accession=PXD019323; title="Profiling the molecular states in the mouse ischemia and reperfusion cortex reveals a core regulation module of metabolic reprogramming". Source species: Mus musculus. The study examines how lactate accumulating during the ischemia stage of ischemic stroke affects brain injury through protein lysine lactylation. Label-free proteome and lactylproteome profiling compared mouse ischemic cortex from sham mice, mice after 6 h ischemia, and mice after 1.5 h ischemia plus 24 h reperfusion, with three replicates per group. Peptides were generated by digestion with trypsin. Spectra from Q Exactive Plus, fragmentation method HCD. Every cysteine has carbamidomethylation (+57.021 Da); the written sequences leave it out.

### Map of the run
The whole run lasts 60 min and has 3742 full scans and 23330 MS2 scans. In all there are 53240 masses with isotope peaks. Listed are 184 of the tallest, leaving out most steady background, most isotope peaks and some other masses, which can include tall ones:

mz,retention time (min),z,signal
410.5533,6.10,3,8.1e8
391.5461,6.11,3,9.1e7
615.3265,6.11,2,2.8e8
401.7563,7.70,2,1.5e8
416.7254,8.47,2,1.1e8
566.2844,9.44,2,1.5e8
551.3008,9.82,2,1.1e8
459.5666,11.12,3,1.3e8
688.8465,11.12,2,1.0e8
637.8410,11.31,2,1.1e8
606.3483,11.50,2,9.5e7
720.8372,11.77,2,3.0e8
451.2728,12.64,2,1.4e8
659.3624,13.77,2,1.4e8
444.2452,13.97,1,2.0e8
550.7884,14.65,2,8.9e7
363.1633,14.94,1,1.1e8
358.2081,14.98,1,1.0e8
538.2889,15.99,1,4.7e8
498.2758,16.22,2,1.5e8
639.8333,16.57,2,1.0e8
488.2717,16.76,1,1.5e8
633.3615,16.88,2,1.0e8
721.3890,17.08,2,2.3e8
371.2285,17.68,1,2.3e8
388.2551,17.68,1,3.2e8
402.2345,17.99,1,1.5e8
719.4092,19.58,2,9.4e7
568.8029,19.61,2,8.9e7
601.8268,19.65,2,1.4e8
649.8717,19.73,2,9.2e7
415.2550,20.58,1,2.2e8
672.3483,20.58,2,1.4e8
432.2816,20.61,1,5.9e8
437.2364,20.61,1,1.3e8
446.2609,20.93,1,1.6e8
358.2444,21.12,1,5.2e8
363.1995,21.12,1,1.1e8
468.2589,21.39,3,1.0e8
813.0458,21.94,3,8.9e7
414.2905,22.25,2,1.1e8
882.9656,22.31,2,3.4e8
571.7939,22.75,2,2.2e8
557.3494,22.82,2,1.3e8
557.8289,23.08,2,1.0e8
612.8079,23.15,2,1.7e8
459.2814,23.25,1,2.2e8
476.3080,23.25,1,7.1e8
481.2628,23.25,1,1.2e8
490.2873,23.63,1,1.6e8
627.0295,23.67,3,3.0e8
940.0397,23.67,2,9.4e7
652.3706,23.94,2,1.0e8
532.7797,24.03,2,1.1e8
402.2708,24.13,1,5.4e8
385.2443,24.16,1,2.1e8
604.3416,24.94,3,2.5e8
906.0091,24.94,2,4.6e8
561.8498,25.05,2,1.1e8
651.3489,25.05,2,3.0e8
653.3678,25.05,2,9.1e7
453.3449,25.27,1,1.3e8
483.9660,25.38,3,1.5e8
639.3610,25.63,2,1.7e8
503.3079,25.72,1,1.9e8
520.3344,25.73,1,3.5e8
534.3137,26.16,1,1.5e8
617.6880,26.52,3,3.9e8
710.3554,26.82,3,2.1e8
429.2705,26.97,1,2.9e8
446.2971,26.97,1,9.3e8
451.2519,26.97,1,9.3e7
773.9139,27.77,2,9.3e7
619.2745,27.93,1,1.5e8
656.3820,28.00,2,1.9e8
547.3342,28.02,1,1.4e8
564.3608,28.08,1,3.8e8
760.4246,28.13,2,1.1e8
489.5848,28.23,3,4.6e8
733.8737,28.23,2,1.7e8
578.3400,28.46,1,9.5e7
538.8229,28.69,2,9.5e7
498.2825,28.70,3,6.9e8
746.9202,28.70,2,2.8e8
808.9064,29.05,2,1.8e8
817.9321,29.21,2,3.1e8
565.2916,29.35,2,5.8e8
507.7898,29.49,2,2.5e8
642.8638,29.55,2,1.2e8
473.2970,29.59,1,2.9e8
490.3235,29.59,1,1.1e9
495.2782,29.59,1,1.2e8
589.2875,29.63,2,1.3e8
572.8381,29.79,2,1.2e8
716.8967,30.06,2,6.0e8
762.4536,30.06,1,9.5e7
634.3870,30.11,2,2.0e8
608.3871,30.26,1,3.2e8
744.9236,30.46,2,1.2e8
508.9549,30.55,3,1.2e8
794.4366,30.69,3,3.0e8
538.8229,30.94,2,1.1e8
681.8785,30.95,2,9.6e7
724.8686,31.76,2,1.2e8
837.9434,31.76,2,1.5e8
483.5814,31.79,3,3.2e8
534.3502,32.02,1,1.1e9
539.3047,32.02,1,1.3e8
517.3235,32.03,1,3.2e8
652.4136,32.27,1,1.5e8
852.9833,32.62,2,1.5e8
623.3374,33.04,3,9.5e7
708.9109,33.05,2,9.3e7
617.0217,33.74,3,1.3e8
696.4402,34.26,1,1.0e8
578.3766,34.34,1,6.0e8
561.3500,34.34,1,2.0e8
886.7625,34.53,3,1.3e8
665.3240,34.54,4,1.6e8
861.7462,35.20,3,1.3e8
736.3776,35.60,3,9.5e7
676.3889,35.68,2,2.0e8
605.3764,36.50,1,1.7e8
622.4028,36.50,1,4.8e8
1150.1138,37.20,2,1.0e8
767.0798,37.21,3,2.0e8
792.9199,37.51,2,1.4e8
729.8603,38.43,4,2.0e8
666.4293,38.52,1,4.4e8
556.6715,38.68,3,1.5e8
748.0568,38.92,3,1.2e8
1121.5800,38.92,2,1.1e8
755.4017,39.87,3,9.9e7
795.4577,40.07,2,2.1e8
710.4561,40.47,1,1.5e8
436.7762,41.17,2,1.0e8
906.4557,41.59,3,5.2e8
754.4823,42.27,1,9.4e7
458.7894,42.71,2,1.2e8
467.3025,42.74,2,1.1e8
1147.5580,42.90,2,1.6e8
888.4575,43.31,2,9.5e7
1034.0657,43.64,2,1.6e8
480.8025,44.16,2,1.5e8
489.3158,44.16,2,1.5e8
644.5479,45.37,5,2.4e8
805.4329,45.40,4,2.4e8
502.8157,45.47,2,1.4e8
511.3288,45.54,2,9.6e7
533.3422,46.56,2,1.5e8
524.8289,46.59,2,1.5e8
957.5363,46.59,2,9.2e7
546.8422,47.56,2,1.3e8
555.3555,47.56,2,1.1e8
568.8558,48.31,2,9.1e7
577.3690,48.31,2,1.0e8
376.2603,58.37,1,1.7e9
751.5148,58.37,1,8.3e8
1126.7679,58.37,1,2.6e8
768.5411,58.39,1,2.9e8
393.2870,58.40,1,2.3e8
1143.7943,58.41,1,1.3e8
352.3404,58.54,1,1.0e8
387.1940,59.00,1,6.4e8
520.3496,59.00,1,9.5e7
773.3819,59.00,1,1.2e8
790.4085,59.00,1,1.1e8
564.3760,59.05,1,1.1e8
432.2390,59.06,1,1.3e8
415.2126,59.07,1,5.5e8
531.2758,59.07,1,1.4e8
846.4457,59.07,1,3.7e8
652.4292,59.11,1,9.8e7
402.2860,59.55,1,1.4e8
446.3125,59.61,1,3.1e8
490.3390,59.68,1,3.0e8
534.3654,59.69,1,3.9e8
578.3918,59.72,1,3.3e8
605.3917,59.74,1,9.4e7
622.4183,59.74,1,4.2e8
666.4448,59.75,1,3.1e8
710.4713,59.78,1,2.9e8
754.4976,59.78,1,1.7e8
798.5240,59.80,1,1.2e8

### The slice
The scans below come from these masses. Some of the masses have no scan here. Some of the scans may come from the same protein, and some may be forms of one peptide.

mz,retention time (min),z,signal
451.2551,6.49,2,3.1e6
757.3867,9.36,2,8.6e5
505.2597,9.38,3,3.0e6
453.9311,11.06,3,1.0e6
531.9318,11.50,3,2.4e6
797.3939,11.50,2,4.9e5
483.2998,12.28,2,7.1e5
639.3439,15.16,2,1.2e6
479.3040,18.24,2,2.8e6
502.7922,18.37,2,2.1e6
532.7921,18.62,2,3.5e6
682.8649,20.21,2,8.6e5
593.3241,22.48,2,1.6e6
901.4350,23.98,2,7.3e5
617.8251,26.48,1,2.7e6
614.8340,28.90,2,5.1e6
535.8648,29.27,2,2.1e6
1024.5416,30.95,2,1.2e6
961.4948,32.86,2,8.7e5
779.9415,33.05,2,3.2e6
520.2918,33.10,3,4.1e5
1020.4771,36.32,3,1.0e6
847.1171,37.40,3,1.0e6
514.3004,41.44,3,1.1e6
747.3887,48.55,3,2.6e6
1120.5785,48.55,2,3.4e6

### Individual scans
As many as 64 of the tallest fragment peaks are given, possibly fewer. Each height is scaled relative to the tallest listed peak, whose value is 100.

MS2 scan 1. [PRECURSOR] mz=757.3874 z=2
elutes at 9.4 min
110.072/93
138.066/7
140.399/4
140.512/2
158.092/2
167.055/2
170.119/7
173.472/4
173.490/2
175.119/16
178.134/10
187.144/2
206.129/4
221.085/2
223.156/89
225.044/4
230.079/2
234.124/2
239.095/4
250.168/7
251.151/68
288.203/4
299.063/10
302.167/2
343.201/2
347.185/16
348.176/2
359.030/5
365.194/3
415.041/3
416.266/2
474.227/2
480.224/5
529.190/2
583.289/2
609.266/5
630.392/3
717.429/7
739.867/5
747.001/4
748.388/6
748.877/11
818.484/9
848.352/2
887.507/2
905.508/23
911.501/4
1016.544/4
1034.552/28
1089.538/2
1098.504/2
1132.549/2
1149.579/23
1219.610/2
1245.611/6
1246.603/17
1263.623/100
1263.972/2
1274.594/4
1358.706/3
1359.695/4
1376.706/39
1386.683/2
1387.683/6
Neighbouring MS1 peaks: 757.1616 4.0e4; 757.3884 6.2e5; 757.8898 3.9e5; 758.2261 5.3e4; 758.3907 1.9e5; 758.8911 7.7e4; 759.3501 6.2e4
Peptide call: HLNDESTSK[hydroxyisobutyryl]QIR 0.90
Ions assigned:
  175.119 y1
  288.203 y2
  416.266 y3
  630.392 y4
  717.429 y5
  818.484 y6
  905.508 y7
  1034.552 y8
  1149.579 y9
  1263.623 y10
  1376.706 y11
  251.151 b2
  365.194 b3
  480.224 b4
  609.266 b5
  1098.504 b9
  158.092 y1-NH3
  887.507 y7-H2O
  1016.544 y8-H2O
  1132.549 y9-NH3
  1245.611 y10-H2O
  1246.603 y10-NH3
  1358.706 y11-H2O
  347.185 b3-H2O
  223.156 a2
  748.388 p-H2O(2+)
  748.877 p-NH3(2+)
  230.079 int ND
  343.201 int K[hydroxyisobutyryl]Q
  110.072 Imm-H

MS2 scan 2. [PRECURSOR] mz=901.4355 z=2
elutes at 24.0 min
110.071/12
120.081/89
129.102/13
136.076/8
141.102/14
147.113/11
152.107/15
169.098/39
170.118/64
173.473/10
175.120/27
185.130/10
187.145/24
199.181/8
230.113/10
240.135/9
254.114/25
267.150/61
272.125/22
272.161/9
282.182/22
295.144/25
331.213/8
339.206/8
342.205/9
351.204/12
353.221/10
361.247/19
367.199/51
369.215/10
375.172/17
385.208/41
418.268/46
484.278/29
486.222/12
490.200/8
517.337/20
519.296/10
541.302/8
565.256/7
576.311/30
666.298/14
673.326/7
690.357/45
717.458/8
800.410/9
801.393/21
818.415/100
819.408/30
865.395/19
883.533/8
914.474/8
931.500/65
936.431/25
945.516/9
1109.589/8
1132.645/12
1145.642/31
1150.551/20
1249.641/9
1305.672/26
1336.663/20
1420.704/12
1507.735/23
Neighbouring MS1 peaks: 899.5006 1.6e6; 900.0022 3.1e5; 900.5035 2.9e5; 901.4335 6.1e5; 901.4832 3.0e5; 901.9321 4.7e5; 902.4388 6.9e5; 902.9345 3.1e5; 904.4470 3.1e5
Peptide call: FFSDCK[hydroxyisobutyryl]IQNGTSGVR 0.90
Ions assigned:
  175.120 y1
  331.213 y3
  519.296 y5
  576.311 y6
  690.357 y7
  818.415 y8
  931.500 y9
  1145.642 y10
  1305.672 y11
  1420.704 y12
  1507.735 y13
  295.144 b2
  673.326 y7-NH3
  800.410 y8-H2O
  801.393 y8-NH3
  914.474 y9-NH3
  267.150 a2
  375.172 int CK[hydroxyisobutyryl]
  490.200 int DCK[hydroxyisobutyryl]
  120.081 Imm-F

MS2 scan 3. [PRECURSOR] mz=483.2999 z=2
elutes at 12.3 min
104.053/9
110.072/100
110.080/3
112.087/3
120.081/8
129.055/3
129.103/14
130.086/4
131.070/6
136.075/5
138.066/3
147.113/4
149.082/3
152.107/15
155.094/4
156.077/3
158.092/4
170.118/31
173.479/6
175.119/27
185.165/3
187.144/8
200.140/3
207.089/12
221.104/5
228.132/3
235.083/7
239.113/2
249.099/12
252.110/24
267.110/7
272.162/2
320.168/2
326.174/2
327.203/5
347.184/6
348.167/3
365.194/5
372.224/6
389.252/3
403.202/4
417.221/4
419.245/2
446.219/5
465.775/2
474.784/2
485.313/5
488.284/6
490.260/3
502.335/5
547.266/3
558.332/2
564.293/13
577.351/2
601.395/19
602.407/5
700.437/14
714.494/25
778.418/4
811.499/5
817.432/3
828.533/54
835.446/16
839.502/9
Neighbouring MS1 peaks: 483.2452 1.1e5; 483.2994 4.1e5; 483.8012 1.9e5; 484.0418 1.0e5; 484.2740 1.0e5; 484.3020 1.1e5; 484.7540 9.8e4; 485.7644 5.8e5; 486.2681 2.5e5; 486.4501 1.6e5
Peptide call: HNIVLK[hydroxyisobutyryl]R 0.90
Ions assigned:
  175.119 y1
  389.252 y2
  502.335 y3
  714.494 y5
  828.533 y6
  252.110 b2
  365.194 b3
  577.351 b5
  158.092 y1-NH3
  372.224 y2-NH3
  485.313 y3-NH3
  811.499 y6-NH3
  235.083 b2-NH3
  347.184 b3-H2O
  348.167 b3-NH3
  474.784 p-NH3(2+)
  327.203 int NIV
  110.072 Imm-H
  112.087 Imm-R-NH3

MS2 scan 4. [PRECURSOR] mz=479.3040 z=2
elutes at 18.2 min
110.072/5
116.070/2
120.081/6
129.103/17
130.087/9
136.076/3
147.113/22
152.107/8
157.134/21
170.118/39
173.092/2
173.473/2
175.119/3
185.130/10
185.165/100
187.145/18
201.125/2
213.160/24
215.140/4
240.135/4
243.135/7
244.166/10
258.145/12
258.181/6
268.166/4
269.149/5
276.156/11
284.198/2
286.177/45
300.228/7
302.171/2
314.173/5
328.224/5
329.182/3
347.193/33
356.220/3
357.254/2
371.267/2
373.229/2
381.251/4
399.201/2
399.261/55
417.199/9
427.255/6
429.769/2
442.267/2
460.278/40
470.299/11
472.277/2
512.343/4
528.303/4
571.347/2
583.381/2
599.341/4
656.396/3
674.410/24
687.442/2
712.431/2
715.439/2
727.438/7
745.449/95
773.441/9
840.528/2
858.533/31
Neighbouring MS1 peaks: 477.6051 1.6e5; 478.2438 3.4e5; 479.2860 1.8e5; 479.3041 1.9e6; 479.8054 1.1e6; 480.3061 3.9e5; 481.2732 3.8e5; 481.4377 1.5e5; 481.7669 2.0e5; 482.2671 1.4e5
Peptide call: VLAK[hydroxyisobutyryl]LAEK 0.90
Ions assigned:
  147.113 y1
  276.156 y2
  347.193 y3
  460.278 y4
  674.410 y5
  745.449 y6
  373.229 y6(2+)
  858.533 y7
  429.769 y7(2+)
  213.160 b2
  284.198 b3
  129.103 y1-H2O
  130.087 y1-NH3
  258.145 y2-H2O
  329.182 y3-H2O
  442.267 y4-H2O
  656.396 y5-H2O
  727.438 y6-H2O
  840.528 y7-H2O
  185.165 a2
  470.299 p-H2O(2+)
  157.134 int LA-CO
  185.130 int LA
  258.181 int AK[hydroxyisobutyryl]-CO
  286.177 int AK[hydroxyisobutyryl]
  300.228 int K[hydroxyisobutyryl]L-CO
  314.173 int LAE
  328.224 int K[hydroxyisobutyryl]L
  399.261 int LAK[hydroxyisobutyryl]
  512.343 int LAK[hydroxyisobutyryl]L
  528.303 int K[hydroxyisobutyryl]LAE

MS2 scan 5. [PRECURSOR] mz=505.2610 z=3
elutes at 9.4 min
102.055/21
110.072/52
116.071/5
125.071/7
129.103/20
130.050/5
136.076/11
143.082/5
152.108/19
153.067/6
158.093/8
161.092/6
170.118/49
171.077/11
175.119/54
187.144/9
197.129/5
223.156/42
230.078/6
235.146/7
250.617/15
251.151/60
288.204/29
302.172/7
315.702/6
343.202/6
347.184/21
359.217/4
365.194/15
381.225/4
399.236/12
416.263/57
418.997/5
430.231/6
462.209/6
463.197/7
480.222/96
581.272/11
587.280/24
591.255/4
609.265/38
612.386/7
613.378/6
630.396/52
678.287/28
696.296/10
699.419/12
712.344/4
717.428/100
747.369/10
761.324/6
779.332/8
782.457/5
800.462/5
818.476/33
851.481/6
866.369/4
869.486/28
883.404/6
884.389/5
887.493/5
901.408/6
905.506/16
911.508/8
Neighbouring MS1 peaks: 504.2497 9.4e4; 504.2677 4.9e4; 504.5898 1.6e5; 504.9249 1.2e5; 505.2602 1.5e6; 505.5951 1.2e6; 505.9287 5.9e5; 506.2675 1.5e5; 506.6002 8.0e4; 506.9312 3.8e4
Same neutral mass as scan 1, at another charge and at about the same time. Recurring here: scan 1's b5, y1, y2, y3, y4, y5, y6 and y7.
Peptide call: HLNDESTSK[hydroxyisobutyryl]QIR 0.90
Ions assigned:
  175.119 y1
  288.204 y2
  416.263 y3
  630.396 y4
  315.702 y4(2+)
  717.428 y5
  359.217 y5(2+)
  818.476 y6
  905.506 y7
  251.151 b2
  365.194 b3
  480.222 b4
  609.265 b5
  696.296 b6
  158.093 y1-NH3
  399.236 y3-NH3
  612.386 y4-H2O
  699.419 y5-H2O
  800.462 y6-H2O
  887.493 y7-H2O
  347.184 b3-H2O
  462.209 b4-H2O
  463.197 b4-NH3
  591.255 b5-H2O
  678.287 b6-H2O
  779.332 b7-H2O
  866.369 b8-H2O
  223.156 a2
  581.272 a5
  230.078 int ND
  302.172 int SK[hydroxyisobutyryl]
  430.231 int SK[hydroxyisobutyryl]Q
  102.055 Imm-E
  110.072 Imm-H

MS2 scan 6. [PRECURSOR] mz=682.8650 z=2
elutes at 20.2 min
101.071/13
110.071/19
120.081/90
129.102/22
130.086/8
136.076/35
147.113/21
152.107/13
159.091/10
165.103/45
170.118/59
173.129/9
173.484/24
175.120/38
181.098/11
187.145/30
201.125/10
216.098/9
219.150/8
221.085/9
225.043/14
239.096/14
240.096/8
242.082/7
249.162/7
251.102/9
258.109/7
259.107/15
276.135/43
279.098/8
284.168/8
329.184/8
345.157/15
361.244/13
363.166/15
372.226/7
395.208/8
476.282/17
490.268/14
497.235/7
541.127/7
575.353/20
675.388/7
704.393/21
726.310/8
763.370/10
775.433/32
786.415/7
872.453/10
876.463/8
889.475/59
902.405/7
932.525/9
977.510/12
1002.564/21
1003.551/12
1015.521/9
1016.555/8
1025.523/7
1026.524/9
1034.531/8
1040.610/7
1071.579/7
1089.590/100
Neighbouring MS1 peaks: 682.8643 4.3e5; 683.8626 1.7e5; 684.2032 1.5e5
Peptide call: FQSLNAEVSK[hydroxyisobutyryl]R 0.90
Ions assigned:
  175.120 y1
  476.282 y3
  575.353 y4
  704.393 y5
  775.433 y6
  889.475 y7
  1002.564 y8
  1089.590 y9
  276.135 b2
  363.166 b3
  372.226 y2-NH3
  872.453 y7-NH3
  1071.579 y9-H2O
  259.107 b2-NH3
  345.157 b3-H2O
  173.129 int SL-CO
  201.125 int SL
  216.098 int QS
  329.184 int QSL
  101.071 Imm-Q
  120.081 Imm-F

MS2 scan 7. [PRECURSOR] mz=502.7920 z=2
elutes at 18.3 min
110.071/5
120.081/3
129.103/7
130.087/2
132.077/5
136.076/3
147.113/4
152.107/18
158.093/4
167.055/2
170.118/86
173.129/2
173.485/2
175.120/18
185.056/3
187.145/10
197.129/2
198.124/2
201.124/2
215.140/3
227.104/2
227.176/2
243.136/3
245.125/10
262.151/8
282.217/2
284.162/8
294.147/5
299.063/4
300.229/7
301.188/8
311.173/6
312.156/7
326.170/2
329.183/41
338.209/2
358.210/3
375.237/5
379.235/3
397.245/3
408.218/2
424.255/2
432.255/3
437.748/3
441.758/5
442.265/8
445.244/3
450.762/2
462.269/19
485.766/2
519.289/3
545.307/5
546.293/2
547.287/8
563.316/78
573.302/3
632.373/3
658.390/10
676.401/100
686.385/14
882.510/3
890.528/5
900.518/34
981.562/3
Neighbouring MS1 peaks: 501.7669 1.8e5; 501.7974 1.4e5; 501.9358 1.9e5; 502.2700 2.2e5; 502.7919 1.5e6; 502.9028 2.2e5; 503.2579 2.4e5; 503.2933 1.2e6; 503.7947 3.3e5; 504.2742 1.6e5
Peptide call: NK[hydroxyisobutyryl]LTSLSR 0.90
Ions assigned:
  175.120 y1
  262.151 y2
  375.237 y3
  462.269 y4
  563.316 y5
  676.401 y6
  890.528 y7
  329.183 b2
  442.265 b3
  158.093 y1-NH3
  245.125 y2-NH3
  358.210 y3-NH3
  445.244 y4-NH3
  545.307 y5-H2O
  546.293 y5-NH3
  658.390 y6-H2O
  311.173 b2-H2O
  312.156 b2-NH3
  424.255 b3-H2O
  301.188 a2
  173.129 int SL-CO
  187.145 int LT-CO
  197.129 int LT-H2O
  201.124 int SL
  215.140 int LT

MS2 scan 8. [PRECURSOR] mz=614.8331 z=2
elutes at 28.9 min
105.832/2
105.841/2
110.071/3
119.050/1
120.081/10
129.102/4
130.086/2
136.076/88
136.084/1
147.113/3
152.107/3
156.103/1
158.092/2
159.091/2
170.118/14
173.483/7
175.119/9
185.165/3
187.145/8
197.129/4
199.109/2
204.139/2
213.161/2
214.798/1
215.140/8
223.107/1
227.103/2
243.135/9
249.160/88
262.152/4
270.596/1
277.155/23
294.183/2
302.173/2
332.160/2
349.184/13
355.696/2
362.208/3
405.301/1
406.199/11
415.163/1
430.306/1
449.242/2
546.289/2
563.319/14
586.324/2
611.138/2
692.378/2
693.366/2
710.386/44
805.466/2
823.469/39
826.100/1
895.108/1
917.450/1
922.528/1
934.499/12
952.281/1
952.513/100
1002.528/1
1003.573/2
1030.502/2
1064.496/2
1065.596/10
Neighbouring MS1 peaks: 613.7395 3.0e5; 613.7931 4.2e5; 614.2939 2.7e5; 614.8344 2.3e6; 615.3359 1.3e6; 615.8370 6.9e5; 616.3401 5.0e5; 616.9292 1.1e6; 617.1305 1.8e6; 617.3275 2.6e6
Peptide call: YIEIFK[hydroxyisobutyryl]SSR 0.90
Ions assigned:
  175.119 y1
  262.152 y2
  349.184 y3
  563.319 y4
  710.386 y5
  355.696 y5(2+)
  823.469 y6
  952.513 y7
  1065.596 y8
  277.155 b2
  406.199 b3
  158.092 y1-NH3
  332.160 y3-NH3
  546.289 y4-NH3
  692.378 y5-H2O
  934.499 y7-H2O
  249.160 a2
  215.140 int IE-CO
  243.135 int IE
  302.173 int K[hydroxyisobutyryl]S
  362.208 int FK[hydroxyisobutyryl]
  449.242 int FK[hydroxyisobutyryl]S
  120.081 Imm-F
  136.076 Imm-Y

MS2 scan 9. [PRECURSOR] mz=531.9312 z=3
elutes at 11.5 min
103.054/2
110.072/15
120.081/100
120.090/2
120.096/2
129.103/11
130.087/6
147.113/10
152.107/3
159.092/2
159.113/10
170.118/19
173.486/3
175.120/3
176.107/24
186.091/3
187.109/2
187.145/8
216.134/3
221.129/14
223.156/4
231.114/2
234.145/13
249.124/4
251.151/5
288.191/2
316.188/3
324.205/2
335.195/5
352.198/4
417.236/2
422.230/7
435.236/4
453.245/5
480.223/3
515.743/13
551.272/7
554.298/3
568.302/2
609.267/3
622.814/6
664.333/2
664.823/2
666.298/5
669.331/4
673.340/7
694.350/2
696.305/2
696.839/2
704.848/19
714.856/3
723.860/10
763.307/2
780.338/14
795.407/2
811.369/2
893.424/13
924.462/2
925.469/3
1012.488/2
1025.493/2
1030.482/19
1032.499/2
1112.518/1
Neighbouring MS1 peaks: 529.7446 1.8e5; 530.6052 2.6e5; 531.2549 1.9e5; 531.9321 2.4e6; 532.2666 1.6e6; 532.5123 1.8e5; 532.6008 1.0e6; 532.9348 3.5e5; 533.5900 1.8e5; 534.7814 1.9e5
Peptide call: FTTK[hydroxyisobutyryl]HLNDESTSK 0.90
Ions assigned:
  147.113 y1
  234.145 y2
  335.195 y3
  422.230 y4
  551.272 y5
  666.298 y6
  780.338 y7
  893.424 y8
  1030.482 y9
  515.743 y9(2+)
  622.814 y10(2+)
  673.340 y11(2+)
  723.860 y12(2+)
  249.124 b2
  129.103 y1-H2O
  130.087 y1-NH3
  216.134 y2-H2O
  159.092 y3-H2O(2+)
  763.307 y7-NH3
  664.333 y11-H2O(2+)
  664.823 y11-NH3(2+)
  714.856 y12-H2O(2+)
  231.114 b2-H2O
  221.129 a2
  223.156 int HL-CO
  251.151 int HL
  288.191 int TK[hydroxyisobutyryl]-CO
  316.188 int TK[hydroxyisobutyryl]
  324.205 int K[hydroxyisobutyryl]H-CO
  352.198 int K[hydroxyisobutyryl]H
  417.236 int TTK[hydroxyisobutyryl]
  435.236 int TK[hydroxyisobutyryl]H-H2O
  453.245 int TK[hydroxyisobutyryl]H
  480.223 int HLND
  554.298 int TTK[hydroxyisobutyryl]H
  110.072 Imm-H
  120.081 Imm-F

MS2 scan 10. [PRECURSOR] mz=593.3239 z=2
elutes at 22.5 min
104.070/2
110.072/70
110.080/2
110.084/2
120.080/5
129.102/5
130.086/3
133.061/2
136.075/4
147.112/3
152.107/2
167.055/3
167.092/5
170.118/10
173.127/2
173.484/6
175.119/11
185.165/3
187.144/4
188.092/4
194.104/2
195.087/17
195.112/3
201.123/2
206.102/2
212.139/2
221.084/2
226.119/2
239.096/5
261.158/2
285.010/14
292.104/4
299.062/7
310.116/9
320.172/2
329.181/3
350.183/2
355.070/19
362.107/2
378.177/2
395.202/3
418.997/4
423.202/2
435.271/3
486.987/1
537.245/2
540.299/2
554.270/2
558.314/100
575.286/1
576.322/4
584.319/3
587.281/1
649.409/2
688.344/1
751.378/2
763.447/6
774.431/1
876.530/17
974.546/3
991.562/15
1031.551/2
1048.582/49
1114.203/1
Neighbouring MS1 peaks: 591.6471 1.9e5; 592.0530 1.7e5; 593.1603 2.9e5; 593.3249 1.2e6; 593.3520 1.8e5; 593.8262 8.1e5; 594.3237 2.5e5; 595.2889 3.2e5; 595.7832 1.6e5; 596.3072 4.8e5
Peptide call: HGDLNK[hydroxyisobutyryl]FLR 0.90
Ions assigned:
  175.119 y1
  435.271 y3
  649.409 y4
  763.447 y5
  876.530 y6
  991.562 y7
  1048.582 y8
  195.087 b2
  310.116 b3
  423.202 b4
  537.245 b5
  751.378 b6
  974.546 y7-NH3
  1031.551 y8-NH3
  292.104 b3-H2O
  167.092 a2
  584.319 p-H2O(2+)
  329.181 int NK[hydroxyisobutyryl]
  110.072 Imm-H
  120.080 Imm-F

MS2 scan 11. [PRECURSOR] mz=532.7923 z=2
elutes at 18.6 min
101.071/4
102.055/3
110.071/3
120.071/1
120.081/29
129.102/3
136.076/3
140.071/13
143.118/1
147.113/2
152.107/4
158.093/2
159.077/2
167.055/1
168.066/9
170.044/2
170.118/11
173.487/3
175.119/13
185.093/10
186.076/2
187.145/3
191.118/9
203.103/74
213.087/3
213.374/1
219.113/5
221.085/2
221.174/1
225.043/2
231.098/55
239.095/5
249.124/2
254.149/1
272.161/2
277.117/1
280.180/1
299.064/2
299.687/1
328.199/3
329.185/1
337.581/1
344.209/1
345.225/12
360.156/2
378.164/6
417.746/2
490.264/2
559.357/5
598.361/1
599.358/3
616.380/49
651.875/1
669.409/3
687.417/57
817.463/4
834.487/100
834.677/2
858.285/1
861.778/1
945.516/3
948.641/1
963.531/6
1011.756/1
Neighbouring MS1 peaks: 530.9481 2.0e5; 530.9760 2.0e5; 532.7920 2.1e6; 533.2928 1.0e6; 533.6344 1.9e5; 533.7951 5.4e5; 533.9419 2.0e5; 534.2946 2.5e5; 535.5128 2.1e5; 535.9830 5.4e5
Peptide call: TEFAGK[hydroxyisobutyryl]GLR 0.90
Ions assigned:
  175.119 y1
  345.225 y3
  559.357 y4
  280.180 y4(2+)
  616.380 y5
  687.417 y6
  344.209 y6(2+)
  834.487 y7
  417.746 y7(2+)
  963.531 y8
  231.098 b2
  378.164 b3
  158.093 y1-NH3
  328.199 y3-NH3
  599.358 y5-NH3
  817.463 y7-NH3
  945.516 y8-H2O
  213.087 b2-H2O
  360.156 b3-H2O
  203.103 a2
  191.118 int FA-CO
  219.113 int FA
  249.124 int EF-CO
  272.161 int GK[hydroxyisobutyryl]
  277.117 int EF
  329.185 int GK[hydroxyisobutyryl]G
  490.264 int FAGK[hydroxyisobutyryl]
  102.055 Imm-E
  120.081 Imm-F

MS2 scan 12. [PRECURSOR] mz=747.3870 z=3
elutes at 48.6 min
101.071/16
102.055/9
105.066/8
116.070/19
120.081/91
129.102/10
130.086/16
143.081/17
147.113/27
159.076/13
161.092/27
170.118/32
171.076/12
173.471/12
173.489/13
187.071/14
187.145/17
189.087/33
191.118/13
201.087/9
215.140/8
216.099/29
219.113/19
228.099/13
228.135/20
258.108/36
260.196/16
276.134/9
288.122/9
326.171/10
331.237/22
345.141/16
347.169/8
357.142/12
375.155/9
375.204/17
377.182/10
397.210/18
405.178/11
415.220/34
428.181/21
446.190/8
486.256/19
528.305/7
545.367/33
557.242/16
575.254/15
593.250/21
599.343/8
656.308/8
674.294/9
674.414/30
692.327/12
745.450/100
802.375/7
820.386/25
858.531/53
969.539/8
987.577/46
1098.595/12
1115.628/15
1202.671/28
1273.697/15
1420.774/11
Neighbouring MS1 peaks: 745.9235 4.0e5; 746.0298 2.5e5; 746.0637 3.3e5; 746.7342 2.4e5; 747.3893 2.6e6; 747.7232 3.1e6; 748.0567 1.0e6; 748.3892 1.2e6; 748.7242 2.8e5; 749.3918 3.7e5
Peptide call: STGEAFVQFASQEIAEK[hydroxyisobutyryl]ALK 0.90
Ions assigned:
  147.113 y1
  260.196 y2
  331.237 y3
  545.367 y4
  674.414 y5
  745.450 y6
  858.531 y7
  987.577 y8
  1115.628 y9
  1202.671 y10
  1273.697 y11
  1420.774 y12
  189.087 b2
  375.155 b4
  446.190 b5
  593.250 b6
  692.327 b7
  820.386 b8
  129.102 y1-H2O
  130.086 y1-NH3
  1098.595 y9-NH3
  171.076 b2-H2O
  228.099 b3-H2O
  357.142 b4-H2O
  428.181 b5-H2O
  575.254 b6-H2O
  802.375 b8-H2O
  161.092 a2
  159.076 int TG
  187.071 int GE
  191.118 int AF-CO
  201.087 int EA
  216.099 int SQ
  219.113 int AF
  228.135 int VQ
  258.108 int QE
  276.134 int QF
  288.122 int TGE
  345.141 int SQE
  375.204 int FVQ
  397.210 int AEK[hydroxyisobutyryl]-H2O
  405.178 int GEAF
  415.220 int AEK[hydroxyisobutyryl]
  486.256 int AEK[hydroxyisobutyryl]A
  528.305 int IAEK[hydroxyisobutyryl]
  101.071 Imm-Q
  102.055 Imm-E
  120.081 Imm-F

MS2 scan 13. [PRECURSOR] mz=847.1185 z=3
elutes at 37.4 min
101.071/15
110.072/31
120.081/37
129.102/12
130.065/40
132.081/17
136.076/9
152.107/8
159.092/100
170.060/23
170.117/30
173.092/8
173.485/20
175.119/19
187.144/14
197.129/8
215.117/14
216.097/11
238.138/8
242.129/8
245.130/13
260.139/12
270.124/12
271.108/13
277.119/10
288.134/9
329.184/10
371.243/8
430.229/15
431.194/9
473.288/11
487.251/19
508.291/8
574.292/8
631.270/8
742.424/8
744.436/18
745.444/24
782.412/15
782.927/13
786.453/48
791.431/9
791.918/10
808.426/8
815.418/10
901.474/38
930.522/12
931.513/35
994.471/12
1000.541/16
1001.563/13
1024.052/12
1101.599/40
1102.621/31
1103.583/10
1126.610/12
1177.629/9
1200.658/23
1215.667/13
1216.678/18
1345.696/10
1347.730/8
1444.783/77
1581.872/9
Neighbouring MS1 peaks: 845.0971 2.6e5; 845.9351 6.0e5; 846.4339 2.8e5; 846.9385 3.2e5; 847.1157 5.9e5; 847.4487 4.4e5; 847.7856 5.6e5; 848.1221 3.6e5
Peptide call: WTTSQLLQHPFVTVDSNK[hydroxyisobutyryl]PVR 0.85
Ions assigned:
  175.119 y1
  371.243 y3
  786.453 y6
  901.474 y7
  1000.541 y8
  1101.599 y9
  1200.658 y10
  1347.730 y11
  1444.783 y12
  791.431 y13(2+)
  1126.610 y19(2+)
  288.134 b2
  782.412 y13-H2O(2+)
  1024.052 y17-NH3(2+)
  270.124 b2-H2O
  260.139 a2
  197.129 int PV
  216.097 int SQ
  245.130 int PF
  329.184 int NK[hydroxyisobutyryl]
  430.229 int TSQL
  101.071 Imm-Q
  110.072 Imm-H
  120.081 Imm-F
  159.092 Imm-W

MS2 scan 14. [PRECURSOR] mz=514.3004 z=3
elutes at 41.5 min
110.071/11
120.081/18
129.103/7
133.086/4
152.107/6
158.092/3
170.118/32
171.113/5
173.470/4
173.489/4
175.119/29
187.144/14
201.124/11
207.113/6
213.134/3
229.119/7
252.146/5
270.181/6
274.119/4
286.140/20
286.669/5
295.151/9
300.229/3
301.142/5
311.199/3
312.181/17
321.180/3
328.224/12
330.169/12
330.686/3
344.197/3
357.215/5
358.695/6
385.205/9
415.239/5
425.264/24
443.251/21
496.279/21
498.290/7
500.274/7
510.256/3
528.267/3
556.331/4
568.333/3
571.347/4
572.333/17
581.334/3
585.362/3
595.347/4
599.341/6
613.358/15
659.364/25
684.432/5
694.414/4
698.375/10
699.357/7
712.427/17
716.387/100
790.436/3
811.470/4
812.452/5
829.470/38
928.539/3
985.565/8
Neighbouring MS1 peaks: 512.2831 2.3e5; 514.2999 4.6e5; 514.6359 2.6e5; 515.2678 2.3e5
Peptide call: LK[hydroxyisobutyryl]DLGVLGSFIHR 0.85
Ions assigned:
  175.119 y1
  312.181 y2
  425.264 y3
  213.134 y3(2+)
  572.333 y4
  286.669 y4(2+)
  659.364 y5
  716.387 y6
  358.695 y6(2+)
  829.470 y7
  415.239 y7(2+)
  928.539 y8
  985.565 y9
  328.224 b2
  443.251 b3
  556.331 b4
  613.358 b5
  712.427 b6
  158.092 y1-NH3
  295.151 y2-NH3
  321.180 y5-H2O(2+)
  698.375 y6-H2O
  699.357 y6-NH3
  311.199 b2-NH3
  595.347 b5-H2O
  694.414 b6-H2O
  300.229 a2
  585.362 a5
  684.432 a6
  171.113 int LG
  201.124 int DL-CO
  229.119 int DL
  270.181 int LGV
  286.140 int DLG
  330.169 int K[hydroxyisobutyryl]D
  357.215 int VLGS
  500.274 int K[hydroxyisobutyryl]DLG
  110.071 Imm-H
  120.081 Imm-F

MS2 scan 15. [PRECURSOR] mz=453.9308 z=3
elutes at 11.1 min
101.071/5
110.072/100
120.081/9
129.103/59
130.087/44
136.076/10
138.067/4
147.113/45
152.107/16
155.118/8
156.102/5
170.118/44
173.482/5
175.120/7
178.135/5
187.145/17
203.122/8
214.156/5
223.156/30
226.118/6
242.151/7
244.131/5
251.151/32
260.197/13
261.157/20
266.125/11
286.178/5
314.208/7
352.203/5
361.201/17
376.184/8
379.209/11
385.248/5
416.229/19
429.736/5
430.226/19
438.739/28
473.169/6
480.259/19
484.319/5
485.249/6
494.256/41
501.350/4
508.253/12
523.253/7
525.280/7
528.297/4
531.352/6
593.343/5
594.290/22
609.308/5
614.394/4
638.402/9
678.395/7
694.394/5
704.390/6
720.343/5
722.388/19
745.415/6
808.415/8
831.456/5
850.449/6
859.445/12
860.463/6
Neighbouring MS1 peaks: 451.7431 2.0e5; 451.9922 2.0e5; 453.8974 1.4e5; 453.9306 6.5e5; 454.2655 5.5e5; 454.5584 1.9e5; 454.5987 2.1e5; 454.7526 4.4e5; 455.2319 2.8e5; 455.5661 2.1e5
Peptide call: HLQEK[hydroxyisobutyryl]HQLLK 0.90
Ions assigned:
  147.113 y1
  260.197 y2
  187.145 y3(2+)
  638.402 y5
  251.151 b2
  379.209 b3
  508.253 b4
  722.388 b5
  859.445 b6
  430.226 b6(2+)
  494.256 b7(2+)
  129.103 y1-H2O
  130.087 y1-NH3
  484.319 y4-NH3
  361.201 b3-H2O
  485.249 b7-H2O(2+)
  223.156 a2
  480.259 a4
  694.394 a5
  214.156 int LQ-CO
  242.151 int LQ
  266.125 int HQ
  593.343 int K[hydroxyisobutyryl]HQL
  101.071 Imm-Q
  110.072 Imm-H

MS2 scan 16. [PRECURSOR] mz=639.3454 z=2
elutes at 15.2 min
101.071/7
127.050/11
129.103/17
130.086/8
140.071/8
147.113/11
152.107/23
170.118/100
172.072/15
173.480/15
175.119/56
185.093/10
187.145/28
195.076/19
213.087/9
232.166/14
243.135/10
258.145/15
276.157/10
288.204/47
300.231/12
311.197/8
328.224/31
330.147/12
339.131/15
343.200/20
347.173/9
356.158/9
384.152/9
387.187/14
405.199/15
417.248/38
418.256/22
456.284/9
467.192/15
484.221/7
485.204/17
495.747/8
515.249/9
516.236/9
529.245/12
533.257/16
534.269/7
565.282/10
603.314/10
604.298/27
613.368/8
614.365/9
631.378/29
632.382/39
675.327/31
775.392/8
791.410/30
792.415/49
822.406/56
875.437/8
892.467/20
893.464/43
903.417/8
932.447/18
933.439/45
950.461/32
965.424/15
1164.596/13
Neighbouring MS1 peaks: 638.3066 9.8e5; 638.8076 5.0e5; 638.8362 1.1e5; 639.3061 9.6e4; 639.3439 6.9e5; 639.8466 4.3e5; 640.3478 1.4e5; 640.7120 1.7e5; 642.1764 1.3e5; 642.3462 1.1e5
Peptide call: IK[hydroxyisobutyryl]QFAAQEEK 0.90
Ions assigned:
  147.113 y1
  276.157 y2
  405.199 y3
  533.257 y4
  604.298 y5
  675.327 y6
  822.406 y7
  950.461 y8
  1164.596 y9
  328.224 b2
  456.284 b3
  129.103 y1-H2O
  130.086 y1-NH3
  258.145 y2-H2O
  387.187 y3-H2O
  515.249 y4-H2O
  516.236 y4-NH3
  932.447 y8-H2O
  933.439 y8-NH3
  311.197 b2-NH3
  300.231 a2
  347.173 int QFA
  101.071 Imm-Q

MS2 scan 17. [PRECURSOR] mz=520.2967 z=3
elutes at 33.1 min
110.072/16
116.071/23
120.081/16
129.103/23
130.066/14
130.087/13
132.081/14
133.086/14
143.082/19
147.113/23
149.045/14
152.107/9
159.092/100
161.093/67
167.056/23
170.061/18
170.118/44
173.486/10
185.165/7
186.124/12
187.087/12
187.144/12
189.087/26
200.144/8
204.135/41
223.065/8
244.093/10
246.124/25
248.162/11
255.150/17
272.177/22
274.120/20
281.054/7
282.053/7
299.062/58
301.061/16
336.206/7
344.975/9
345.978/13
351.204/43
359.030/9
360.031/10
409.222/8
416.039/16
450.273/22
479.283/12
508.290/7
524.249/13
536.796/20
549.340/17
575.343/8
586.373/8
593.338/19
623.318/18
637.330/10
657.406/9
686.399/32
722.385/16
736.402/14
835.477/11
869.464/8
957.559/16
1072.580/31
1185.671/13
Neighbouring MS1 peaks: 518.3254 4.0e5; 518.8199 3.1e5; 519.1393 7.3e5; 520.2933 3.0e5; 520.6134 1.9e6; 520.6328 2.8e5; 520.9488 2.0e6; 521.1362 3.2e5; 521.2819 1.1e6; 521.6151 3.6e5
Peptide call: ETNVLAAAK[hydroxyisobutyryl]VIDTK 0.25
Ions assigned:
  147.113 y1
  248.162 y2
  575.343 y5
  129.103 y1-H2O
  130.087 y1-NH3
  116.071 y2-NH3(2+)
  549.340 y10-H2O(2+)

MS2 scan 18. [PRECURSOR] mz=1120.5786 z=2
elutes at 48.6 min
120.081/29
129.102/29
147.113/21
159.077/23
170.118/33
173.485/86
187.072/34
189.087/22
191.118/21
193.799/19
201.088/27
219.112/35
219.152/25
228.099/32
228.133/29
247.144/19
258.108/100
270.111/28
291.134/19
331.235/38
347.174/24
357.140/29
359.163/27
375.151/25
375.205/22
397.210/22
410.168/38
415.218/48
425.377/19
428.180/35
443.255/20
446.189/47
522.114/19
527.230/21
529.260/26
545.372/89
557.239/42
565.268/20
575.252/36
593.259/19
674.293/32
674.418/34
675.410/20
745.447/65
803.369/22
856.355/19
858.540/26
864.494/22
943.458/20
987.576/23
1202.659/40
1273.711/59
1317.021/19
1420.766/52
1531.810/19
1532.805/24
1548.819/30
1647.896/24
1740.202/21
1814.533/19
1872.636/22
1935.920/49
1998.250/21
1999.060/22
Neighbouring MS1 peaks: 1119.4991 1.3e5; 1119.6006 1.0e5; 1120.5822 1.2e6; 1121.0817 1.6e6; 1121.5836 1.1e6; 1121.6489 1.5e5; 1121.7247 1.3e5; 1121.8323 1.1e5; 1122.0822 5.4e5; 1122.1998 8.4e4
Same neutral mass as scan 12, in a different charge state and at about the same time. Shared peaks include that scan's y4, y5, y6, y7, y8, y10, y11 and y12.
Peptide call: STGEAFVQFASQEIAEK[hydroxyisobutyryl]ALK 0.90
Ions assigned:
  147.113 y1
  331.235 y3
  545.372 y4
  674.418 y5
  745.447 y6
  858.540 y7
  987.576 y8
  1202.659 y10
  1273.711 y11
  1420.766 y12
  1548.819 y13
  1647.896 y14
  189.087 b2
  375.151 b4
  446.189 b5
  593.259 b6
  129.102 y1-H2O
  1531.810 y13-NH3
  228.099 b3-H2O
  357.140 b4-H2O
  428.180 b5-H2O
  575.252 b6-H2O
  803.369 b8-NH3
  159.077 int TG
  187.072 int GE
  191.118 int AF-CO
  201.088 int EA
  219.112 int AF
  228.133 int VQ
  247.144 int FV
  258.108 int QE
  347.174 int QFA
  375.205 int FVQ
  397.210 int AEK[hydroxyisobutyryl]-H2O
  415.218 int AEK[hydroxyisobutyryl]
  120.081 Imm-F
  1532.805 y13-NH3 M+1

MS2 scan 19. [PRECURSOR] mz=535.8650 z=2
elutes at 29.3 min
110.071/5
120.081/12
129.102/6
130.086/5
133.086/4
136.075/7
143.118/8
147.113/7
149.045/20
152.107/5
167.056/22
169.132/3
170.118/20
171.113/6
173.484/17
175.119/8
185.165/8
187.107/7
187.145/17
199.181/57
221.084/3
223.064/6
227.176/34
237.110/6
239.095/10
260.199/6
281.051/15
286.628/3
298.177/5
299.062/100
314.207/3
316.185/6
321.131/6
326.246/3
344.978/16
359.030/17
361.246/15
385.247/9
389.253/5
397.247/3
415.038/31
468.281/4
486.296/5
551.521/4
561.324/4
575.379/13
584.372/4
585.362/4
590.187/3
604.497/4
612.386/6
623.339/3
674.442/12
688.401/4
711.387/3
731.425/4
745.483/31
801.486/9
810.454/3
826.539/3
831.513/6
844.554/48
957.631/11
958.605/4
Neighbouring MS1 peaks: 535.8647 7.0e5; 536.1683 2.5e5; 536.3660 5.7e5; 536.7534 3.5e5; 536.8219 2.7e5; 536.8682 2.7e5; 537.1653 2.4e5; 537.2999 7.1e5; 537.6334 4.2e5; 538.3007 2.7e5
Peptide call: ILVAVK[hydroxyisobutyryl]TLK 0.90
Ions assigned:
  147.113 y1
  260.199 y2
  361.246 y3
  575.379 y4
  674.442 y5
  745.483 y6
  844.554 y7
  957.631 y8
  227.176 b2
  326.246 b3
  129.102 y1-H2O
  130.086 y1-NH3
  826.539 y7-H2O
  199.181 a2
  385.247 int AVK[hydroxyisobutyryl]
  486.296 int AVK[hydroxyisobutyryl]T

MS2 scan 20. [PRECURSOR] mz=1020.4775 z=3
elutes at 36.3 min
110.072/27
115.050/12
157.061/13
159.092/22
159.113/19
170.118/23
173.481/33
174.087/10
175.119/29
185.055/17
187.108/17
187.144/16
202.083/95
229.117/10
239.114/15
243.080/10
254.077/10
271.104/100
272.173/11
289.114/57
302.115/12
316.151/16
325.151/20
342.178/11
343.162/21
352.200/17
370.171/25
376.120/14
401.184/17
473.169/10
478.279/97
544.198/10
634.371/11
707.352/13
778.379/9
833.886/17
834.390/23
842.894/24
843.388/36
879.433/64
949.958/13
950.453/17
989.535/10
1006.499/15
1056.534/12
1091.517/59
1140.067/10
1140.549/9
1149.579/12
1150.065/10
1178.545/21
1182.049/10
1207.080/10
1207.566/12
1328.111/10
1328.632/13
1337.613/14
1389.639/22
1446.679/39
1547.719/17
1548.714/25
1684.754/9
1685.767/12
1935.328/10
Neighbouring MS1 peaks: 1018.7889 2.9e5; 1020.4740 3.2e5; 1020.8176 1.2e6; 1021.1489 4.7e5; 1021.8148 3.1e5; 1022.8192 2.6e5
Peptide call: SNSVEMDWVLK[hydroxyisobutyryl]HTGPNSPDTANDGFVR 0.90
Ions assigned:
  175.119 y1
  478.279 y4
  707.352 y6
  778.379 y7
  879.433 y8
  1091.517 y10
  1178.545 y11
  1389.639 y13
  1446.679 y14
  1547.719 y15
  1684.754 y16
  842.894 y16(2+)
  949.958 y17(2+)
  1006.499 y18(2+)
  202.083 b2
  289.114 b3
  833.886 y16-H2O(2+)
  834.390 y16-NH3(2+)
  1140.067 y20-H2O(2+)
  1140.549 y20-NH3(2+)
  1328.111 y23-NH3(2+)
  185.055 b2-NH3
  271.104 b3-H2O
  370.171 b4-H2O
  174.087 a2
  159.113 int SV-CO
  187.108 int SV
  229.117 int VE
  239.114 int HT
  302.115 int DW
  316.151 int SVE
  352.200 int K[hydroxyisobutyryl]H
  376.120 int EMD
  401.184 int DWV
  110.072 Imm-H
  159.092 Imm-W
  843.388 y16(2+) M+1
  950.453 y17(2+) M+1
  1548.714 y15 M+1
  1685.767 y16 M+1

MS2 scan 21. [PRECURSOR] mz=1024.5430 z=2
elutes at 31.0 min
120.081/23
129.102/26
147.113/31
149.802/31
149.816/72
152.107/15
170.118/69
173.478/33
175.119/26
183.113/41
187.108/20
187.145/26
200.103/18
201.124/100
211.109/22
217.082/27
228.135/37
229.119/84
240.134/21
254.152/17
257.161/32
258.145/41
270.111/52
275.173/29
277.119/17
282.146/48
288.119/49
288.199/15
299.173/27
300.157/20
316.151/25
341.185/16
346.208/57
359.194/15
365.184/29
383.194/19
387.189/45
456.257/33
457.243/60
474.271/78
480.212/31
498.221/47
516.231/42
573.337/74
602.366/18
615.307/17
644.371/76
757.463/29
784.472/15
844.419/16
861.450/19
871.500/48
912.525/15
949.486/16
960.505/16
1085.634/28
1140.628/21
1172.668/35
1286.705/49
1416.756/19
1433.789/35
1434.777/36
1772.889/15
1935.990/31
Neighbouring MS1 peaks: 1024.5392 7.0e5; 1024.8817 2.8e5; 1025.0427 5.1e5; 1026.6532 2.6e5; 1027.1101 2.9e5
Peptide call: EVATDVFNSK[hydroxyisobutyryl]NLAVQAQK 0.90
Ions assigned:
  147.113 y1
  275.173 y2
  346.208 y3
  474.271 y4
  573.337 y5
  644.371 y6
  757.463 y7
  871.500 y8
  1085.634 y9
  1172.668 y10
  1286.705 y11
  1433.789 y12
  229.119 b2
  300.157 b3
  516.231 b5
  615.307 b6
  129.102 y1-H2O
  257.161 y2-H2O
  258.145 y2-NH3
  456.257 y4-H2O
  457.243 y4-NH3
  1416.756 y12-NH3
  211.109 b2-H2O
  282.146 b3-H2O
  383.194 b4-H2O
  498.221 b5-H2O
  201.124 a2
  200.103 int QA
  217.082 int TD
  228.135 int NL
  270.111 int ATD-H2O
  288.119 int ATD
  299.173 int NLA
  316.151 int TDV
  387.189 int VATD
  120.081 Imm-F

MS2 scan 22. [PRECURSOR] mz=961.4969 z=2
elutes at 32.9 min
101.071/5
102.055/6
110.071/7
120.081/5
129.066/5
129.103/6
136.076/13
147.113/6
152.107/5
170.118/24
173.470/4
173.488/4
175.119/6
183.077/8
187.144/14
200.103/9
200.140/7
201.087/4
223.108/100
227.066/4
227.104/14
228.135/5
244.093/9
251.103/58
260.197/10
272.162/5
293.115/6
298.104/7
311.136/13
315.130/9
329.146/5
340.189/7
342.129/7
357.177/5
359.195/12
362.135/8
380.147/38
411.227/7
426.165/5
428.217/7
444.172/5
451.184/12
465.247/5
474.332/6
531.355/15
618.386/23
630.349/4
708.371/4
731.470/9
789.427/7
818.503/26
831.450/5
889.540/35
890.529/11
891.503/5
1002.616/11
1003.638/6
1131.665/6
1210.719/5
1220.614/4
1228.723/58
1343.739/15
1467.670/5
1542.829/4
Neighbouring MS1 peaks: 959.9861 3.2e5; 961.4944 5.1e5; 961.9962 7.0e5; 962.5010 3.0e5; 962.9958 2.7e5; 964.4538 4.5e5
Peptide call: SYEAQDPEIASLSGK[hydroxyisobutyryl]LK 0.90
Ions assigned:
  147.113 y1
  260.197 y2
  474.332 y3
  531.355 y4
  618.386 y5
  731.470 y6
  818.503 y7
  889.540 y8
  1002.616 y9
  1131.665 y10
  1228.723 y11
  1343.739 y12
  1542.829 y14
  251.103 b2
  380.147 b3
  451.184 b4
  129.103 y1-H2O
  1210.719 y11-H2O
  362.135 b3-H2O
  223.108 a2
  183.077 int EA-H2O
  200.103 int AQ
  201.087 int EA
  227.104 int PE
  244.093 int QD
  272.162 int GK[hydroxyisobutyryl]
  293.115 int YE
  311.136 int EAQ-H2O
  315.130 int AQD
  329.146 int EAQ
  340.189 int PEI
  342.129 int DPE
  359.195 int SGK[hydroxyisobutyryl]
  411.227 int PEIA
  444.172 int EAQD
  101.071 Imm-Q
  102.055 Imm-E
  136.076 Imm-Y

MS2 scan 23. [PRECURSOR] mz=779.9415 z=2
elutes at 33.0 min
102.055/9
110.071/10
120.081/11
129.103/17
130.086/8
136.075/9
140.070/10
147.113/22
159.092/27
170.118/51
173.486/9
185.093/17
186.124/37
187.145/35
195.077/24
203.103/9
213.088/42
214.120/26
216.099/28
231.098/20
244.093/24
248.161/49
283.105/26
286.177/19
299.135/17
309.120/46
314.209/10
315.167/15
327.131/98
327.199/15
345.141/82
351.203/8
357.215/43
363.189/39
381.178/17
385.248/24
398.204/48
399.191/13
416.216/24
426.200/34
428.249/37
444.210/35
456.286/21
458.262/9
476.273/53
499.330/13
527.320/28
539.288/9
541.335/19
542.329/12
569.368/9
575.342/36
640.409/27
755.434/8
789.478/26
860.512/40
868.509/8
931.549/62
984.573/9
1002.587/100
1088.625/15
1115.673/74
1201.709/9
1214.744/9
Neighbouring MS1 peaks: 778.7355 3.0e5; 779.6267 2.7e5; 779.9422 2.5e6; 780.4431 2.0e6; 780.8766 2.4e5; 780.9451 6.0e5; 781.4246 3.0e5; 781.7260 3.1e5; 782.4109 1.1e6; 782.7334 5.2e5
Peptide call: ETNVLAAAK[hydroxyisobutyryl]VIDTK 0.90
Ions assigned:
  147.113 y1
  248.161 y2
  363.189 y3
  476.273 y4
  575.342 y5
  789.478 y6
  860.512 y7
  931.549 y8
  1002.587 y9
  1115.673 y10
  1214.744 y11
  231.098 b2
  345.141 b3
  444.210 b4
  129.103 y1-H2O
  130.086 y1-NH3
  458.262 y4-H2O
  984.573 y9-H2O
  213.088 b2-H2O
  327.131 b3-H2O
  426.200 b4-H2O
  539.288 b5-H2O
  102.055 a1
  203.103 a2
  416.216 a4
  186.124 int NV-CO
  214.120 int NV
  216.099 int TN
  286.177 int AK[hydroxyisobutyryl]
  314.209 int K[hydroxyisobutyryl]V
  315.167 int TNV
  357.215 int AAK[hydroxyisobutyryl]
  385.248 int AK[hydroxyisobutyryl]V
  428.249 int TNVL
  456.286 int AAK[hydroxyisobutyryl]V

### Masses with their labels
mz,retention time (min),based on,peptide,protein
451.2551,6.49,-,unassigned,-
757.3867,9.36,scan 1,HLNDESTSK[hydroxyisobutyryl]QIR,Cyria
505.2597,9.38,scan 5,HLNDESTSK[hydroxyisobutyryl]QIR,Cyria
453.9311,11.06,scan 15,HLQEK[hydroxyisobutyryl]HQLLK,Slk
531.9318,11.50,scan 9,FTTK[hydroxyisobutyryl]HLNDESTSK,Cyria
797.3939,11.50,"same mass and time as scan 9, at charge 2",FTTK[hydroxyisobutyryl]HLNDESTSK,Cyria
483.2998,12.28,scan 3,HNIVLK[hydroxyisobutyryl]R,Ntrk2
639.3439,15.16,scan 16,IK[hydroxyisobutyryl]QFAAQEEK,Slk
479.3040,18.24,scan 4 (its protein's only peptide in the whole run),VLAK[hydroxyisobutyryl]LAEK,Etfb (rests on one peptide)
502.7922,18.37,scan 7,NK[hydroxyisobutyryl]LTSLSR,Ntrk2
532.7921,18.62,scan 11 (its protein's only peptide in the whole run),TEFAGK[hydroxyisobutyryl]GLR,Pmm1 (rests on one peptide)
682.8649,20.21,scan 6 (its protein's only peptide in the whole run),FQSLNAEVSK[hydroxyisobutyryl]R,Serpinb1a (rests on one peptide)
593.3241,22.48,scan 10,HGDLNK[hydroxyisobutyryl]FLR,Ntrk2 (or a close relative)
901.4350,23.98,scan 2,FFSDCK[hydroxyisobutyryl]IQNGTSGVR,Hnrnph2
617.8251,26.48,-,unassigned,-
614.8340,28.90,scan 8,YIEIFK[hydroxyisobutyryl]SSR,Hnrnph2 (or a close relative)
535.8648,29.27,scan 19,ILVAVK[hydroxyisobutyryl]TLK,Ntrk2
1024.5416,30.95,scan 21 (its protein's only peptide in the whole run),EVATDVFNSK[hydroxyisobutyryl]NLAVQAQK,Tnfaip8 (rests on one peptide)
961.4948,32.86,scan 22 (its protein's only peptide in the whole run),SYEAQDPEIASLSGK[hydroxyisobutyryl]LK,Grcc10 (rests on one peptide)
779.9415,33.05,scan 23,ETNVLAAAK[hydroxyisobutyryl]VIDTK,Slk
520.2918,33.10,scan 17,ETNVLAAAK[hydroxyisobutyryl]VIDTK (only a guess),"Slk, if the peptide is right"
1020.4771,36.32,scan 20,SNSVEMDWVLK[hydroxyisobutyryl]HTGPNSPDTANDGFVR,Hnrnph2
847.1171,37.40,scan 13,WTTSQLLQHPFVTVDSNK[hydroxyisobutyryl]PVR,Slk
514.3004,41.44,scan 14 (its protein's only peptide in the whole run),LK[hydroxyisobutyryl]DLGVLGSFIHR,Vps33a (rests on one peptide)
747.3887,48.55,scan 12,STGEAFVQFASQEIAEK[hydroxyisobutyryl]ALK,Hnrnph2 (or a close relative)
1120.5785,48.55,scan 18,STGEAFVQFASQEIAEK[hydroxyisobutyryl]ALK,Hnrnph2 (or a close relative)

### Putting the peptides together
- Scans 1, 5 and 9: 2 peptides of CYFIP-related Rac1 interactor A (Cyria, Q8BHZ0). These scans cover residues 304-319 of its 323 residues.
- Scans 2, 8, 12, 18 and 20: 4 peptides of Heterogeneous nuclear ribonucleoprotein H2 (Hnrnph2, P70333). These scans cover residues 30-44, 88-114, 151-170 and 180-188 of its 449 residues. 2 of the peptides could also come from a close relative.
- Scans 3, 7, 10 and 19: 4 peptides of BDNF/NT-3 growth factors receptor (Ntrk2, P15209). These scans cover residues 125-132, 535-541, 566-574 and 621-629 of its 821 residues. 1 of the peptides could also come from a close relative.
- Scans 13, 15, 16 and 23: 4 peptides of STE20-like serine/threonine-protein kinase (Slk, O54988). These scans cover residues 55-68, 281-301, 1013-1022 and 1103-1112 of its 1233 residues. Scan 17 may belong here too.